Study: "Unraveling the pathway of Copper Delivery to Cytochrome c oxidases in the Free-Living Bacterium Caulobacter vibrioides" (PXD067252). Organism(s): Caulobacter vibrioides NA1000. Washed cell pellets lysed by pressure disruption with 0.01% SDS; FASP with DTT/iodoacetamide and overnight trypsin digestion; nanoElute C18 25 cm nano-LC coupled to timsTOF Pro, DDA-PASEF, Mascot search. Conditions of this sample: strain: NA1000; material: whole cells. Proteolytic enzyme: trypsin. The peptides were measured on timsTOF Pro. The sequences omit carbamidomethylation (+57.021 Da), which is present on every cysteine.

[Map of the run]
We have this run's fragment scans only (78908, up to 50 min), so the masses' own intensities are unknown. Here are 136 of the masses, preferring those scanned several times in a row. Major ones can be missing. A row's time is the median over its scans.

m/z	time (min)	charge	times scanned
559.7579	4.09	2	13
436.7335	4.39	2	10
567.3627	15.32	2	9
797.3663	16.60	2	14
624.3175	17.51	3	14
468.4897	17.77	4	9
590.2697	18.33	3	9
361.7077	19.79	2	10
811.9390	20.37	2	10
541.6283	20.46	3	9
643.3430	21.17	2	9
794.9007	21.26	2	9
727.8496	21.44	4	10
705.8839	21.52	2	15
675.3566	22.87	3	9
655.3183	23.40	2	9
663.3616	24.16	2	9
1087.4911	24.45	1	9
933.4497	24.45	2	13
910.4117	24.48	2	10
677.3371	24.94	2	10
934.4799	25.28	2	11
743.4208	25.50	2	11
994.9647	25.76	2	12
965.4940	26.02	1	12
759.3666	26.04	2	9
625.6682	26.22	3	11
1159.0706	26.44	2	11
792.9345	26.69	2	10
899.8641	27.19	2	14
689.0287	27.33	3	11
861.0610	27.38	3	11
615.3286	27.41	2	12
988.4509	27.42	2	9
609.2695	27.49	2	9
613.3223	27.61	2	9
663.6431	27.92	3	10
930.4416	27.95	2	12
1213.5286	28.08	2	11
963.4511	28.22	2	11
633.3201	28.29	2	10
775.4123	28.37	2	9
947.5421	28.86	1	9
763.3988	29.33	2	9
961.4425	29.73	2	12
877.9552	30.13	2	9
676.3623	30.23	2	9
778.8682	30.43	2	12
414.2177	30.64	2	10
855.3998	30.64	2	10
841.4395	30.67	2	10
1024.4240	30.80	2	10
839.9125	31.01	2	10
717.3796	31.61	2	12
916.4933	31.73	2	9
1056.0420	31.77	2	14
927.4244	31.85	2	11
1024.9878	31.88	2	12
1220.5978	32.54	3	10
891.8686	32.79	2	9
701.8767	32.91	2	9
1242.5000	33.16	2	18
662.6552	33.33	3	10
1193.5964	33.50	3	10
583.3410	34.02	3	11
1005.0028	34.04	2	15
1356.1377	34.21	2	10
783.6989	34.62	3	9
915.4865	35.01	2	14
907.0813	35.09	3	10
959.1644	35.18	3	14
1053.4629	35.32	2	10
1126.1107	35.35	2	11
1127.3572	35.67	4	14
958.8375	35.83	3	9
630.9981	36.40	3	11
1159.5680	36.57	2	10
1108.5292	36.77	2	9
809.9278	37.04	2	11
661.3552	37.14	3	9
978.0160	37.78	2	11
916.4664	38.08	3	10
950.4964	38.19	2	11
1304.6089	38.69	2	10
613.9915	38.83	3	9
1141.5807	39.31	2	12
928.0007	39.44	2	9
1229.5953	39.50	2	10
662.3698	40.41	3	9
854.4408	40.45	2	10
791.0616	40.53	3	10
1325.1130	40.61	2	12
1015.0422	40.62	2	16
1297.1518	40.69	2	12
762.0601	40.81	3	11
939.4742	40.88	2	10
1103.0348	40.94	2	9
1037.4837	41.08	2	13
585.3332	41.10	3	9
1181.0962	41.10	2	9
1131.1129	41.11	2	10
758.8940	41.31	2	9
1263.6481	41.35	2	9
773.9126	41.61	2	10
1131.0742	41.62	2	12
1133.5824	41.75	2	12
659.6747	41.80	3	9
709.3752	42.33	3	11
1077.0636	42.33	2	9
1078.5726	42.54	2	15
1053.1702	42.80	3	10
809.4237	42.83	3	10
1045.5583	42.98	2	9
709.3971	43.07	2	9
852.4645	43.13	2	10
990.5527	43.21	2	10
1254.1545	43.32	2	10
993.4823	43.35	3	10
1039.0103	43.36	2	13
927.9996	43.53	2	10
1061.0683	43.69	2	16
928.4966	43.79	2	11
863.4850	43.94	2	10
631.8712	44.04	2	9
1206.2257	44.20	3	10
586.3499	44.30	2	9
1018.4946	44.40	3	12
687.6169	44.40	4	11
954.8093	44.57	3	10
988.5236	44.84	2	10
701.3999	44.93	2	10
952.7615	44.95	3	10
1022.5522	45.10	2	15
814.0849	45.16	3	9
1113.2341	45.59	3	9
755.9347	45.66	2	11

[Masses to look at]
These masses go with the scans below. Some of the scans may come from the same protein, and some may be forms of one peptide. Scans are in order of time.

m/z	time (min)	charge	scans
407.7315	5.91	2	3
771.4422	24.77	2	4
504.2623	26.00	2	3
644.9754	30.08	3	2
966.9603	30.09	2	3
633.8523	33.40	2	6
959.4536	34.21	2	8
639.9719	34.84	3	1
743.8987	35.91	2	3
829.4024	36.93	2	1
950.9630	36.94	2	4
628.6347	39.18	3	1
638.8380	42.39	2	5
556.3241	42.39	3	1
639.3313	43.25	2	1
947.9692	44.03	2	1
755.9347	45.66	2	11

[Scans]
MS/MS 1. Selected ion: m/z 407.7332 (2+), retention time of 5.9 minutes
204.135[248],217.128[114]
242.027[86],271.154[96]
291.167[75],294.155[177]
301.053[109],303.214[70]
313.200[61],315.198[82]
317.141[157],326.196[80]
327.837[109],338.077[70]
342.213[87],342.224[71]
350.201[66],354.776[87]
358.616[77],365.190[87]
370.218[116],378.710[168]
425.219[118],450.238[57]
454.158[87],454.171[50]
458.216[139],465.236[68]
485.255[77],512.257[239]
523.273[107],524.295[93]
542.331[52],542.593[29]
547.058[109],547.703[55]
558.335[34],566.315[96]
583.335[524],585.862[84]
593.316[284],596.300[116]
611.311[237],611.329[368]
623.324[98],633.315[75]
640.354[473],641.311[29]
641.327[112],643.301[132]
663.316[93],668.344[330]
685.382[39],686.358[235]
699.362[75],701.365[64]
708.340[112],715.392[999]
Candidates:
1. VGRGPGSGK [99%]
Source protein: Large ribosomal subunit protein uL15 (rplO, B8H4F3)
Labelled peaks:
y2: 204.135
y3: 291.167
y8: 715.392
b3: 313.200
b4: 370.218
b6: 524.295
b7: 611.329
b8: 668.344
y7-H2O: 640.354
b7-H2O: 593.316
a4: 342.224
a7: 583.335
int. GRG: 271.154

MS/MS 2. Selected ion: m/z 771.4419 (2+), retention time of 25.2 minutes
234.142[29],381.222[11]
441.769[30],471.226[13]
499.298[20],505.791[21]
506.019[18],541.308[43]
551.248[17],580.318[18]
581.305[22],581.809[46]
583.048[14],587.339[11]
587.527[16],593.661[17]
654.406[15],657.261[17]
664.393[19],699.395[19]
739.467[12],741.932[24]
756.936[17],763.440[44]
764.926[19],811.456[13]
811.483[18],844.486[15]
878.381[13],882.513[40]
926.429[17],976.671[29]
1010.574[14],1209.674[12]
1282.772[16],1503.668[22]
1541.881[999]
Candidates:
1. RLTQAQLAQAAGVSK [90%]
Source protein: HTH cro/C1-type domain-containing protein (CCNA_02859, A0A0H3CAW1)
Labelled peaks:
y2: 234.142
y9: 844.486
b4: 499.298
b7: 811.483
b8: 882.513
b9: 1010.574
b9 2+: 505.791
b10 2+: 541.308
b12: 1209.674
precursor: 1541.881

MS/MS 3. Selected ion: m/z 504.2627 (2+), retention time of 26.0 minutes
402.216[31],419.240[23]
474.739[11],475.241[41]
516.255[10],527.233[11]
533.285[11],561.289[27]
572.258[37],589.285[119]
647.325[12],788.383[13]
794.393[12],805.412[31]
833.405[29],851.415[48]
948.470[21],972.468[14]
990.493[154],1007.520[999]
Candidates:
1. RGFNNPFR [99%]
Source protein: Large ribosomal subunit protein uL15 (rplO, B8H4F3)
Labelled peaks:
y3: 419.240
y4: 533.285
y5: 647.325
y6: 794.393
y7: 851.415
b4: 475.241
b5: 589.285
b7: 833.405
y3-NH3: 402.216
y4-NH3: 516.255
b5-NH3: 572.258
a5: 561.289
a7: 805.412
precursor: 1007.520

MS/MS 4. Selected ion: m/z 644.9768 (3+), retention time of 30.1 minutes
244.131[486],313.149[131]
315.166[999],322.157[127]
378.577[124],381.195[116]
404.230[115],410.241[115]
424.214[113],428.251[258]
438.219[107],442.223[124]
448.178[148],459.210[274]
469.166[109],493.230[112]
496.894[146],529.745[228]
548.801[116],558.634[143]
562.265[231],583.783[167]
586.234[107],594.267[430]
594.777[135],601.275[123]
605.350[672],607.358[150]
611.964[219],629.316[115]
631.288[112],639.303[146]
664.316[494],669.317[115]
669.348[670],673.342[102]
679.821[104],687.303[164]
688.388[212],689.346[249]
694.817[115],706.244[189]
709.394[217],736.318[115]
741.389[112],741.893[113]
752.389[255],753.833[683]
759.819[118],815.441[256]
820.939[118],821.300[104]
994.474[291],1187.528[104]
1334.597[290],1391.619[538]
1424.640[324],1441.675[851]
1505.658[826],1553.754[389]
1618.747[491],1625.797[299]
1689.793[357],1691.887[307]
Candidates:
1. SGVAINGFEGGQM(+15.99)PLHM(+15.99)R [99%]
Source protein: Large ribosomal subunit protein uL15 (rplO, B8H4F3)
Labelled peaks:
y2: 322.157
y3: 459.210
y5: 669.348
y9 2+: 529.745
y10: 1187.528
y10 2+: 594.267
y11: 1334.597
y12: 1391.619
y13: 1505.658
y14: 1618.747
y15: 1689.793
b3: 244.131
b4: 315.166
b5: 428.251
y5-CH4SO: 605.350
y6-CH4SO: 752.389
y10-CH4SO 2+: 562.265
y12-H2O 2+: 687.303
b5-H2O: 410.241
precursor-NH3 3+: 639.303

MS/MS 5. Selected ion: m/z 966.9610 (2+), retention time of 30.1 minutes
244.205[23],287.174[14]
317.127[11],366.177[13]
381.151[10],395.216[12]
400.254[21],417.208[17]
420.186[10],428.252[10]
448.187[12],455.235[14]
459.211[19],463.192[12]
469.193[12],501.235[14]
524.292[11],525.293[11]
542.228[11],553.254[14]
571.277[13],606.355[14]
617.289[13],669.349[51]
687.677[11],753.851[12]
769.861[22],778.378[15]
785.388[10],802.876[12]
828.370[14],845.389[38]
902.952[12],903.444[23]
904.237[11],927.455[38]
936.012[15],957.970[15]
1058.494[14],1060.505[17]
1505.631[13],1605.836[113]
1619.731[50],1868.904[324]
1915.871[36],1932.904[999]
Same neutral mass as scan 4, in a different charge state and at about the same time. Recurring here: that scan's b5, y3 and y5.
Candidates:
1. SGVAINGFEGGQM(+15.99)PLHM(+15.99)R [90%]
Source protein: Large ribosomal subunit protein uL15 (rplO, B8H4F3)
Labelled peaks:
y3: 459.211
y5: 669.349
y9: 1058.494
y15 2+: 845.389
b5: 428.252
y3-CH4SO: 395.216
b6-H2O: 524.292
a5: 400.254
precursor-H2O 2+: 957.970
precursor: 1932.904

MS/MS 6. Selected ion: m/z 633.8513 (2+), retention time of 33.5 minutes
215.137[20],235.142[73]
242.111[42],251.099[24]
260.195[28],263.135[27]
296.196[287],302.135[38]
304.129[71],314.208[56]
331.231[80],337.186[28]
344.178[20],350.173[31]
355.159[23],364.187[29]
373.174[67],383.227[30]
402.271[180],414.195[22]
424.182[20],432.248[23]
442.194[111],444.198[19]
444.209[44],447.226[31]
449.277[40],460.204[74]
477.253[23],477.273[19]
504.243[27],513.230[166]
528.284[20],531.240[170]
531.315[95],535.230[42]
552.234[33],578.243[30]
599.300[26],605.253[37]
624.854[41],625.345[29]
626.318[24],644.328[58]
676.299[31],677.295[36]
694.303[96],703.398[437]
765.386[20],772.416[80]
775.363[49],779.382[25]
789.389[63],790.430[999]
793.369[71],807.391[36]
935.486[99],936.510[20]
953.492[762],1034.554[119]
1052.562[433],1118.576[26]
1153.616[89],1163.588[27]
Candidates:
1. LTVYSATEAAIK [99%]
Source protein: Large ribosomal subunit protein uL15 (rplO, B8H4F3)
Labelled peaks:
y2: 260.195
y3: 331.231
y4: 402.271
y5: 531.315
y7: 703.398
y8: 790.430
y9: 953.492
y9 2+: 477.253
y10: 1052.562
y11: 1153.616
b2: 215.137
b3: 314.208
b4: 477.273
y8-H2O: 772.416
y9-H2O: 935.486
y10-H2O: 1034.554
b3-H2O: 296.196
a4: 449.277
precursor-H2O 2+: 624.854
precursor-NH3 2+: 625.345
int. ATE: 302.135
int. VYS: 350.173
int. TVY: 364.187
int. ATEA: 373.174

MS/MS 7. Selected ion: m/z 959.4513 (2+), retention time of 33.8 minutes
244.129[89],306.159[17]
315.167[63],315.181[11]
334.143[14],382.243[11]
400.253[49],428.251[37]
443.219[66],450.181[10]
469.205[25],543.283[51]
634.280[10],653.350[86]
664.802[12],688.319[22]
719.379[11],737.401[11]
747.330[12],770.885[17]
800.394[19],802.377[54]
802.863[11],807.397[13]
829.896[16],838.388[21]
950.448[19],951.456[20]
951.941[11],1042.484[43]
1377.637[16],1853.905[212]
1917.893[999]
Relative to scan 4, this peptide measures about 15.02 Da lighter. The peaks in common include that scan's b3, b4 and b5.
Candidates:
1. SGVAIN(+0.98)GFEGGQM(+15.99)PLHMR [99%]
Source protein: Large ribosomal subunit protein uL15 (rplO, B8H4F3)
Labelled peaks:
y2: 306.159
y3: 443.219
y5: 653.350
y6: 800.394
y9: 1042.484
y12 2+: 688.319
y14 2+: 802.377
b3: 244.129
b4: 315.167
b5: 428.251
b6: 543.283
a5: 400.253
precursor-H2O 2+: 950.448
precursor: 1917.893
int. GFE: 334.143

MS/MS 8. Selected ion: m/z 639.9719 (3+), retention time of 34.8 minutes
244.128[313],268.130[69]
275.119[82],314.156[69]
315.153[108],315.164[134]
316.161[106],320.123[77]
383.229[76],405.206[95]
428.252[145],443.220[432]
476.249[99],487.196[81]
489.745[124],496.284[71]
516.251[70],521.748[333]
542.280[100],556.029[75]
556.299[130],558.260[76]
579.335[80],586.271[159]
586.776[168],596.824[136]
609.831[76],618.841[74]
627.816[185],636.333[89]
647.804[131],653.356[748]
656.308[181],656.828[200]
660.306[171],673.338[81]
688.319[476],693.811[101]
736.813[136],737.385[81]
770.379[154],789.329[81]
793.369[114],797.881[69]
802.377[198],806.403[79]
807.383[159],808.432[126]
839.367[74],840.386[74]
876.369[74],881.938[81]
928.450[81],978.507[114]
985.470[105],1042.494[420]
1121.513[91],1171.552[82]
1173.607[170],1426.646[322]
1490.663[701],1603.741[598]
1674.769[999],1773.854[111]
Same neutral mass as scan 7, in a different charge state. The peaks in common include scan 7's b3, b4, b5, y3, y5, y9, y12 2+ and y14 2+.
Candidates:
1. SGVAIN(+0.98)GFEGGQM(+15.99)PLHMR [99%]
Source protein: Large ribosomal subunit protein uL15 (rplO, B8H4F3)
Labelled peaks:
y3: 443.220
y4: 556.299
y5: 653.356
y7: 928.450
y8: 985.470
y9: 1042.494
y9 2+: 521.748
y10: 1171.552
y10 2+: 586.271
y12 2+: 688.319
y13: 1490.663
y14: 1603.741
y14 2+: 802.377
y15: 1674.769
y16: 1773.854
b3: 244.128
b4: 315.164
b5: 428.252
y5-NH3: 636.333
y13-H2O 2+: 736.813
y14-CH4SO 2+: 770.379
y14-H2O 2+: 793.369
b16-H2O 2+: 797.881
int. N(+0.98)GF: 320.123
y10 2+ M+1: 586.776

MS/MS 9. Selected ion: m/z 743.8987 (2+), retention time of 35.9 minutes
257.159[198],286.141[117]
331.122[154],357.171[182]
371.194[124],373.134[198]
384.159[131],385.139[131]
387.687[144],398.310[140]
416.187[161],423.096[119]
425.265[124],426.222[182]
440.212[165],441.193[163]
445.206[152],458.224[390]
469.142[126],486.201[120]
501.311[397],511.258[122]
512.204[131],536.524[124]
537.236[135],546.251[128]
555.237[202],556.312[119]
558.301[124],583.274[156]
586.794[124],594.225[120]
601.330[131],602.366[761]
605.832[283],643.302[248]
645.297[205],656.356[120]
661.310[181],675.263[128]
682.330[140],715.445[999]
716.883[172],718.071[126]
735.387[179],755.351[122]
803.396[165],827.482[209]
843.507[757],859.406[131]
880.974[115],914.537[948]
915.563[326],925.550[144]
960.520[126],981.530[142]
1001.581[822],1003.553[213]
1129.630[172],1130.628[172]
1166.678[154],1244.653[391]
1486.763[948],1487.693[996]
Candidates:
1. LEDGASAQLTNLVR [99%]
Source protein: HTH cro/C1-type domain-containing protein (CCNA_02859, A0A0H3CAW1)
Labelled peaks:
y4: 501.311
y5: 602.366
y6: 715.445
y7: 843.507
y8: 914.537
y9: 1001.581
y11: 1129.630
y12: 1244.653
y2-NH3: 257.159
y11-H2O 2+: 556.312
b6-H2O: 555.237
precursor-NH3 2+: 735.387
int. DGAS: 331.122
int. EDGA: 373.134
y11 M+1: 1130.628

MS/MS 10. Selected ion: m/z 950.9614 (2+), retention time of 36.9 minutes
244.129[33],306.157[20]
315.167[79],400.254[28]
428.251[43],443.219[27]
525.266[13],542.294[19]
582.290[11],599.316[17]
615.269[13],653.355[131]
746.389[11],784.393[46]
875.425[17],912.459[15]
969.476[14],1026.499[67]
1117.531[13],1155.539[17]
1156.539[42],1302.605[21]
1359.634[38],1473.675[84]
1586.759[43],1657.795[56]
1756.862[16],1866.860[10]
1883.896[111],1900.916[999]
Relative to scan 4, this peptide measures about 32.00 Da lighter. The peaks in common include scan 4's b3, b4 and b5. Shifted by that mass: scan 4's y10 to 1155.539, y11 to 1302.605, y12 to 1359.634, y13 to 1473.675, y14 to 1586.759.
Candidates:
1. SGVAINGFEGGQMPLHMR [99%]
Source protein: Large ribosomal subunit protein uL15 (rplO, B8H4F3)
Labelled peaks:
y2: 306.157
y3: 443.219
y5: 653.355
y6: 784.393
y7: 912.459
y8: 969.476
y9: 1026.499
y10: 1155.539
y11: 1302.605
y12: 1359.634
y13: 1473.675
y14: 1586.759
y15: 1657.795
y16: 1756.862
b3: 244.129
b4: 315.167
b5: 428.251
b6: 542.294
b7: 599.316
b8: 746.389
b9: 875.425
b12: 1117.531
b6-NH3: 525.266
b7-NH3: 582.290
a5: 400.254
precursor: 1900.916

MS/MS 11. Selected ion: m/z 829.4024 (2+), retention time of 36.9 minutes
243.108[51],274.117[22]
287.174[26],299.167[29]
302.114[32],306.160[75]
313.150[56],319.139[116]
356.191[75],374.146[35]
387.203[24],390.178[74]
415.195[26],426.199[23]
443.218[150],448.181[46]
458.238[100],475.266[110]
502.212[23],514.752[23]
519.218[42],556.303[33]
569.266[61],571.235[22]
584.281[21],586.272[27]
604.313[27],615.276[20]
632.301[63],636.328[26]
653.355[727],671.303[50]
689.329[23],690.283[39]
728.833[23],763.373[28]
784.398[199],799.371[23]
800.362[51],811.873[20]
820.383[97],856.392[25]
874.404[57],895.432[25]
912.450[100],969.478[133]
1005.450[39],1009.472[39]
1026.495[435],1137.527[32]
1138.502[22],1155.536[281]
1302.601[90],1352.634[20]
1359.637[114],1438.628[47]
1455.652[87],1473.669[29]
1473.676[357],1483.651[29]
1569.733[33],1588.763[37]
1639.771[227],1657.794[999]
Relative to scan 10, this peptide measures about 243.12 Da lighter. The peaks in common include that scan's y6, y7, y8, y9, y10, y11, y12 and y13. Shifted by that mass: that scan's b7 to 356.191 (b4 here), b9 to 632.301 (b6 here), b12 to 874.404 (b9 here).
Candidates:
1. AINGFEGGQMPLHMR [99%]
Source protein: Large ribosomal subunit protein uL15 (rplO, B8H4F3)
Labelled peaks:
y2: 306.160
y3: 443.218
y4: 556.303
y5: 653.355
y6: 784.398
y7: 912.450
y8: 969.478
y9: 1026.495
y10: 1155.536
y11: 1302.601
y12: 1359.637
y13: 1473.669
b3: 299.167
b4: 356.191
b6: 632.301
b7: 689.329
b9: 874.404
b10: 1005.450
b13: 1352.634
y3-NH3: 426.199
y5-NH3: 636.328
y7-NH3: 895.432
y9-NH3: 1009.472
y10-H2O: 1137.527
y10-NH3: 1138.502
y10-H2O 2+: 569.266
y13-H2O: 1455.652
y13-NH3 2+: 728.833
y14-NH3: 1569.733
b6-NH3: 615.276
b7-H2O: 671.303
b9-H2O: 856.392
precursor-H2O 2+: 820.383
precursor: 1657.794
int. GGQ: 243.108
int. NGF: 319.139
int. GGQM: 374.146
int. NGFE: 448.181

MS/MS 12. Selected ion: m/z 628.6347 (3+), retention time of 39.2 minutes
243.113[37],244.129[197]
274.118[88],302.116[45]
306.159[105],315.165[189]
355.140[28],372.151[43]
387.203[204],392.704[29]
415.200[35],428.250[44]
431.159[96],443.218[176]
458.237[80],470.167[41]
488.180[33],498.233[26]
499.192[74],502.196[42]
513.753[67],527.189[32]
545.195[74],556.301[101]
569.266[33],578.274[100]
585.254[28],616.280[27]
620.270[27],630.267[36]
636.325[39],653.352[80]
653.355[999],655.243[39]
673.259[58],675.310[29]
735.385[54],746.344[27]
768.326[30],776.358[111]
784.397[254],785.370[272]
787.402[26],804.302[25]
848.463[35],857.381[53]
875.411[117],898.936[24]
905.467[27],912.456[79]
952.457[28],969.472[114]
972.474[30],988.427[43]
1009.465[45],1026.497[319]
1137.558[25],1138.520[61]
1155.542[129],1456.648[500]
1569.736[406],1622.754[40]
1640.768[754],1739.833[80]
Against scan 10, the neutral mass is about 17.03 Da lighter. The peaks in common include scan 10's y2, y3, y5, y6, y7, y8, y9 and y10. Moved by the same mass: that scan's y13 to 1456.648, y14 to 1569.736, y15 to 1640.768, y16 to 1739.833.
Candidates:
1. SGVAIN(-17.03)GFEGGQMPLHMR [70%]
Source protein: Large ribosomal subunit protein uL15 (rplO, B8H4F3), if the peptide is right
Labelled peaks:
y2: 306.159
y3: 443.218
y4: 556.301
y5: 653.355
y6: 784.397
y6 2+: 392.704
y7: 912.456
y8: 969.472
y9: 1026.497
y9 2+: 513.753
y10: 1155.542
y10 2+: 578.274
y13: 1456.648
y14: 1569.736
y14 2+: 785.370
y15: 1640.768
y16: 1739.833
y17 2+: 898.936
b3: 244.129
b4: 315.165
b5: 428.250
y5-NH3: 636.325
y8-NH3: 952.457
y9-NH3: 1009.465
y10-NH3: 1138.520
y10-H2O 2+: 569.266
y14-H2O 2+: 776.358
y15-H2O: 1622.754
int. N(-17.03)GF: 302.116
int. EGGQ: 372.151
int. IN(-17.03)GF: 415.200
int. N(-17.03)GFE: 431.159

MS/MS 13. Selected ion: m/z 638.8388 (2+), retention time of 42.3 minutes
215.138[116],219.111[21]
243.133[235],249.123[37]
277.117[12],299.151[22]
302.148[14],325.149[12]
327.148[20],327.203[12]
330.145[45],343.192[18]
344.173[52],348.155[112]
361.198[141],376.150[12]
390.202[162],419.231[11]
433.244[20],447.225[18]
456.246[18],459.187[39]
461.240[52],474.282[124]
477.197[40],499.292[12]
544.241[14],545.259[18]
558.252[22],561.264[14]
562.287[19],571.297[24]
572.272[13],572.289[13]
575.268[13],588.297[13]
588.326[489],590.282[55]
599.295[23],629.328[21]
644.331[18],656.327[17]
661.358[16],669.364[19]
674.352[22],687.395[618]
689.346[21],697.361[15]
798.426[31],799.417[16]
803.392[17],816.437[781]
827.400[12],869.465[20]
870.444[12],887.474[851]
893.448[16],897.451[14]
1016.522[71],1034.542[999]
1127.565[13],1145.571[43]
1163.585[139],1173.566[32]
Candidates:
1. LEFAEVNLWR [99%]
Source protein: Large ribosomal subunit protein uL15 (rplO, B8H4F3)
Labelled peaks:
y2: 361.198
y3: 474.282
y4: 588.326
y5: 687.395
y6: 816.437
y7: 887.474
y8: 1034.542
y9: 1163.585
b2: 243.133
b3: 390.202
b4: 461.240
b5: 590.282
b6: 689.346
b7: 803.392
y2-NH3: 344.173
y4-NH3: 571.297
y6-H2O: 798.426
y6-NH3: 799.417
y7-H2O: 869.465
y7-NH3: 870.444
y8-H2O: 1016.522
y9-H2O: 1145.571
b5-H2O: 572.272
a2: 215.138
a4: 433.244
a5: 562.287
a6: 661.358
int. FA: 219.111
int. EF-CO: 249.123
int. EF: 277.117
int. VNL: 327.203
int. EFA-H2O: 330.145
int. EFA: 348.155
int. FAEV: 447.225
int. EVNL: 456.246
int. EFAE: 477.197

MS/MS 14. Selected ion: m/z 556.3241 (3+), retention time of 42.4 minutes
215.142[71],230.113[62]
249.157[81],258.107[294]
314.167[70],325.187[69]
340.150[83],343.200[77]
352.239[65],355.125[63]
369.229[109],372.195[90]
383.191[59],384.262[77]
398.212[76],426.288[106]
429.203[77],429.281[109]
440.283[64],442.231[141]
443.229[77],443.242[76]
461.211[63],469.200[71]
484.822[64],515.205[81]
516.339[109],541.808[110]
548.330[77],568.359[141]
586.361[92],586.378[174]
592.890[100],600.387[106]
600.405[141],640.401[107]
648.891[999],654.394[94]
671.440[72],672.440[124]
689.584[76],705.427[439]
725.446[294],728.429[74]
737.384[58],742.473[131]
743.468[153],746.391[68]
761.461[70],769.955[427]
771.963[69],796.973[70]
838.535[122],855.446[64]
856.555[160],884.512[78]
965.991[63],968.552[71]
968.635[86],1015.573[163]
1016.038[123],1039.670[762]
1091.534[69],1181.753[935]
Candidates:
1. GAELDAAALIAAGVIRR [85%]
2. GAELGAAELIAAGVIRR [15%]
Source protein: Large ribosomal subunit protein uL15 (rplO, B8H4F3)
Labelled peaks (first sequence):
y5: 600.387
y6: 671.440
y7: 742.473
y9: 968.635
y9 2+: 484.822
y10: 1039.670
y12: 1181.753
y13 2+: 648.891
y14 2+: 705.427
y15 2+: 769.955
b3: 258.107
y6-NH3: 654.394
y7-NH3: 725.446
y8-NH3: 838.535
y16-NH3 2+: 796.973
a3: 230.113

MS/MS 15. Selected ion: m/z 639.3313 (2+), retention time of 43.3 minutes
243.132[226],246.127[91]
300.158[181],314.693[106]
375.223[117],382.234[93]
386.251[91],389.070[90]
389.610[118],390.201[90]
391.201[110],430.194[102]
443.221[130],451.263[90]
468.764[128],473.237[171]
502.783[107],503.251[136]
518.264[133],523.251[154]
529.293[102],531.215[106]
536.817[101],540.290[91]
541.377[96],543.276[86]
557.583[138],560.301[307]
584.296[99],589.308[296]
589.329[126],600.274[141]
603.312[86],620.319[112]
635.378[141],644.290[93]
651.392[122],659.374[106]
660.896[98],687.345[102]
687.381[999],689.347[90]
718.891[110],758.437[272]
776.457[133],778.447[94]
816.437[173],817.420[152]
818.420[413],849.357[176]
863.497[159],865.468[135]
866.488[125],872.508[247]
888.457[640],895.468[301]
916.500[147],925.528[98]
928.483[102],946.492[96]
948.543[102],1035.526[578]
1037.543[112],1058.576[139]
Candidates:
1. LEFAEVN(+0.98)LWR [50%]
Source protein: Large ribosomal subunit protein uL15 (rplO, B8H4F3), if the peptide is right
Labelled peaks:
y4: 589.308
y6: 817.420
y7: 888.457
y8: 1035.526
y8 2+: 518.264
b2: 243.132
b3: 390.201
b6: 689.347
b4-H2O: 443.221

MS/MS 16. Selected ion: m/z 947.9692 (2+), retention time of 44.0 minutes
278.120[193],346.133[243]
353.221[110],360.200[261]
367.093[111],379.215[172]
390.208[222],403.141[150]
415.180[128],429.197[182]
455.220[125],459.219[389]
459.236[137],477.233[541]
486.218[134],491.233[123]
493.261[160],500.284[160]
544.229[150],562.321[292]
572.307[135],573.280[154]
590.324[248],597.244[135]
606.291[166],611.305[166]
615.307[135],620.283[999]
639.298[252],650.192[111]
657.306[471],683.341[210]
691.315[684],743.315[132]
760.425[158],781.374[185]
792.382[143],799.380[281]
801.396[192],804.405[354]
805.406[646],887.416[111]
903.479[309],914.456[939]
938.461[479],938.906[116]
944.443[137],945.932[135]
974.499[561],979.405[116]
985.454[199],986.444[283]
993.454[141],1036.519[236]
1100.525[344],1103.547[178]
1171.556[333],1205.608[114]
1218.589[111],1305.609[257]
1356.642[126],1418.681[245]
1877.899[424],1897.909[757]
Candidates:
1. FESLLSDEAVLAEMGQR [99%]
Source protein: HTH cro/C1-type domain-containing protein (CCNA_02859, A0A0H3CAW1)
Labelled peaks:
y3: 360.200
y4: 491.233
y5: 620.283
y6: 691.315
y7: 804.405
y8: 903.479
y9: 974.499
y10: 1103.547
y11: 1218.589
y12: 1305.609
y13: 1418.681
b4: 477.233
b5: 590.324
b7: 792.382
y15-NH3 2+: 801.396
b3-H2O: 346.133
b4-H2O: 459.219
b5-H2O: 572.307
a5: 562.321
int. DEAV: 415.180

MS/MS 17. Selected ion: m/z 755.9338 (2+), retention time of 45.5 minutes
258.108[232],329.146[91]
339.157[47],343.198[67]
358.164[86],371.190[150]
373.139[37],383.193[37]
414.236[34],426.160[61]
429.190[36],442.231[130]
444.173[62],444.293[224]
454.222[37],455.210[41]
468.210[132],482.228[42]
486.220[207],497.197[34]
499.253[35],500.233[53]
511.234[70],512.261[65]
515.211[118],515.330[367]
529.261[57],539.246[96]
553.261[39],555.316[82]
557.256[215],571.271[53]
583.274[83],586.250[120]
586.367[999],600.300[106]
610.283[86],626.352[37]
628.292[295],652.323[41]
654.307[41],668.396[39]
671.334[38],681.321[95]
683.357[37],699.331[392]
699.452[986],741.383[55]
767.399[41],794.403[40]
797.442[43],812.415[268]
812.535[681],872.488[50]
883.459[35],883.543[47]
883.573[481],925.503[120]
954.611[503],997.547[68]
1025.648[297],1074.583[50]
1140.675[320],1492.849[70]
Compared with scan 14, this peptide measures about 156.10 Da lighter. Shared peaks include scan 14's b3. Moved by the same mass: scan 14's y5 to 444.293 (y4 here), y6 to 515.330 (y5 here), y7 to 586.367 (y6 here), y9 to 812.535 (y8 here), y10 to 883.573 (y9 here).
Candidates:
1. GAELDAAALIAAGVIR [99%]
Source protein: Large ribosomal subunit protein uL15 (rplO, B8H4F3)
Labelled peaks:
y4: 444.293
y5: 515.330
y6: 586.367
y7: 699.452
y8: 812.535
y9: 883.573
y10: 954.611
y11: 1025.648
y12: 1140.675
b3: 258.108
b4: 371.190
b5: 486.220
b6: 557.256
b7: 628.292
b8: 699.331
b9: 812.415
b10: 925.503
b5-H2O: 468.210
b6-H2O: 539.246
b7-H2O: 610.283
b8-H2O: 681.321
b9-H2O: 794.403
a4: 343.198
a6: 529.261
a7: 600.300
a8: 671.334
int. DAAA: 329.146
int. ELD: 358.164

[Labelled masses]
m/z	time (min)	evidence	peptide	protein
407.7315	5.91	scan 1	VGRGPGSGK	rplO
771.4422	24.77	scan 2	RLTQAQLAQAAGVSK	HTH cro/C1-type domain-containing protein (A0A0H3CAW1)
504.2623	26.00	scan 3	RGFNNPFR	rplO
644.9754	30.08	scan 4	SGVAINGFEGGQM(+15.99)PLHM(+15.99)R	rplO
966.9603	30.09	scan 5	SGVAINGFEGGQM(+15.99)PLHM(+15.99)R	rplO
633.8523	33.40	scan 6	LTVYSATEAAIK	rplO
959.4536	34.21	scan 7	SGVAIN(+0.98)GFEGGQM(+15.99)PLHMR	rplO
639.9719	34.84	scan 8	SGVAIN(+0.98)GFEGGQM(+15.99)PLHMR	rplO
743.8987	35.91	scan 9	LEDGASAQLTNLVR	HTH cro/C1-type domain-containing protein (A0A0H3CAW1)
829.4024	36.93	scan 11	AINGFEGGQMPLHMR	rplO
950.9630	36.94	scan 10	SGVAINGFEGGQMPLHMR	rplO
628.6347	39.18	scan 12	SGVAIN(-17.03)GFEGGQMPLHMR (uncertain)	rplO, if the peptide is right
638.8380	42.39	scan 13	LEFAEVNLWR	rplO
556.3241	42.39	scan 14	GAELDAAALIAAGVIRR	rplO
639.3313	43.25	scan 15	LEFAEVN(+0.98)LWR (only a guess)	rplO, if the peptide is right
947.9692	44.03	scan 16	FESLLSDEAVLAEMGQR	HTH cro/C1-type domain-containing protein (A0A0H3CAW1)
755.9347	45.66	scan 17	GAELDAAALIAAGVIR	rplO

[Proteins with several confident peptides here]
- Scans 1, 3, 4, 5, 6, 7, 8, 10, 11, 13, 14 and 17: 8 peptides of Large ribosomal subunit protein uL15 (rplO, B8H4F3). These scans cover residues 20-28, 43-60, 64-81, 94-110 and 129-140 of its 161 residues. Scans 12 and 15 may belong here too.
- Scans 2, 9 and 16: 3 peptides of HTH cro/C1-type domain-containing protein (CCNA_02859, A0A0H3CAW1). These scans cover residues 3-19, 28-42 and 48-61 of its 119 residues.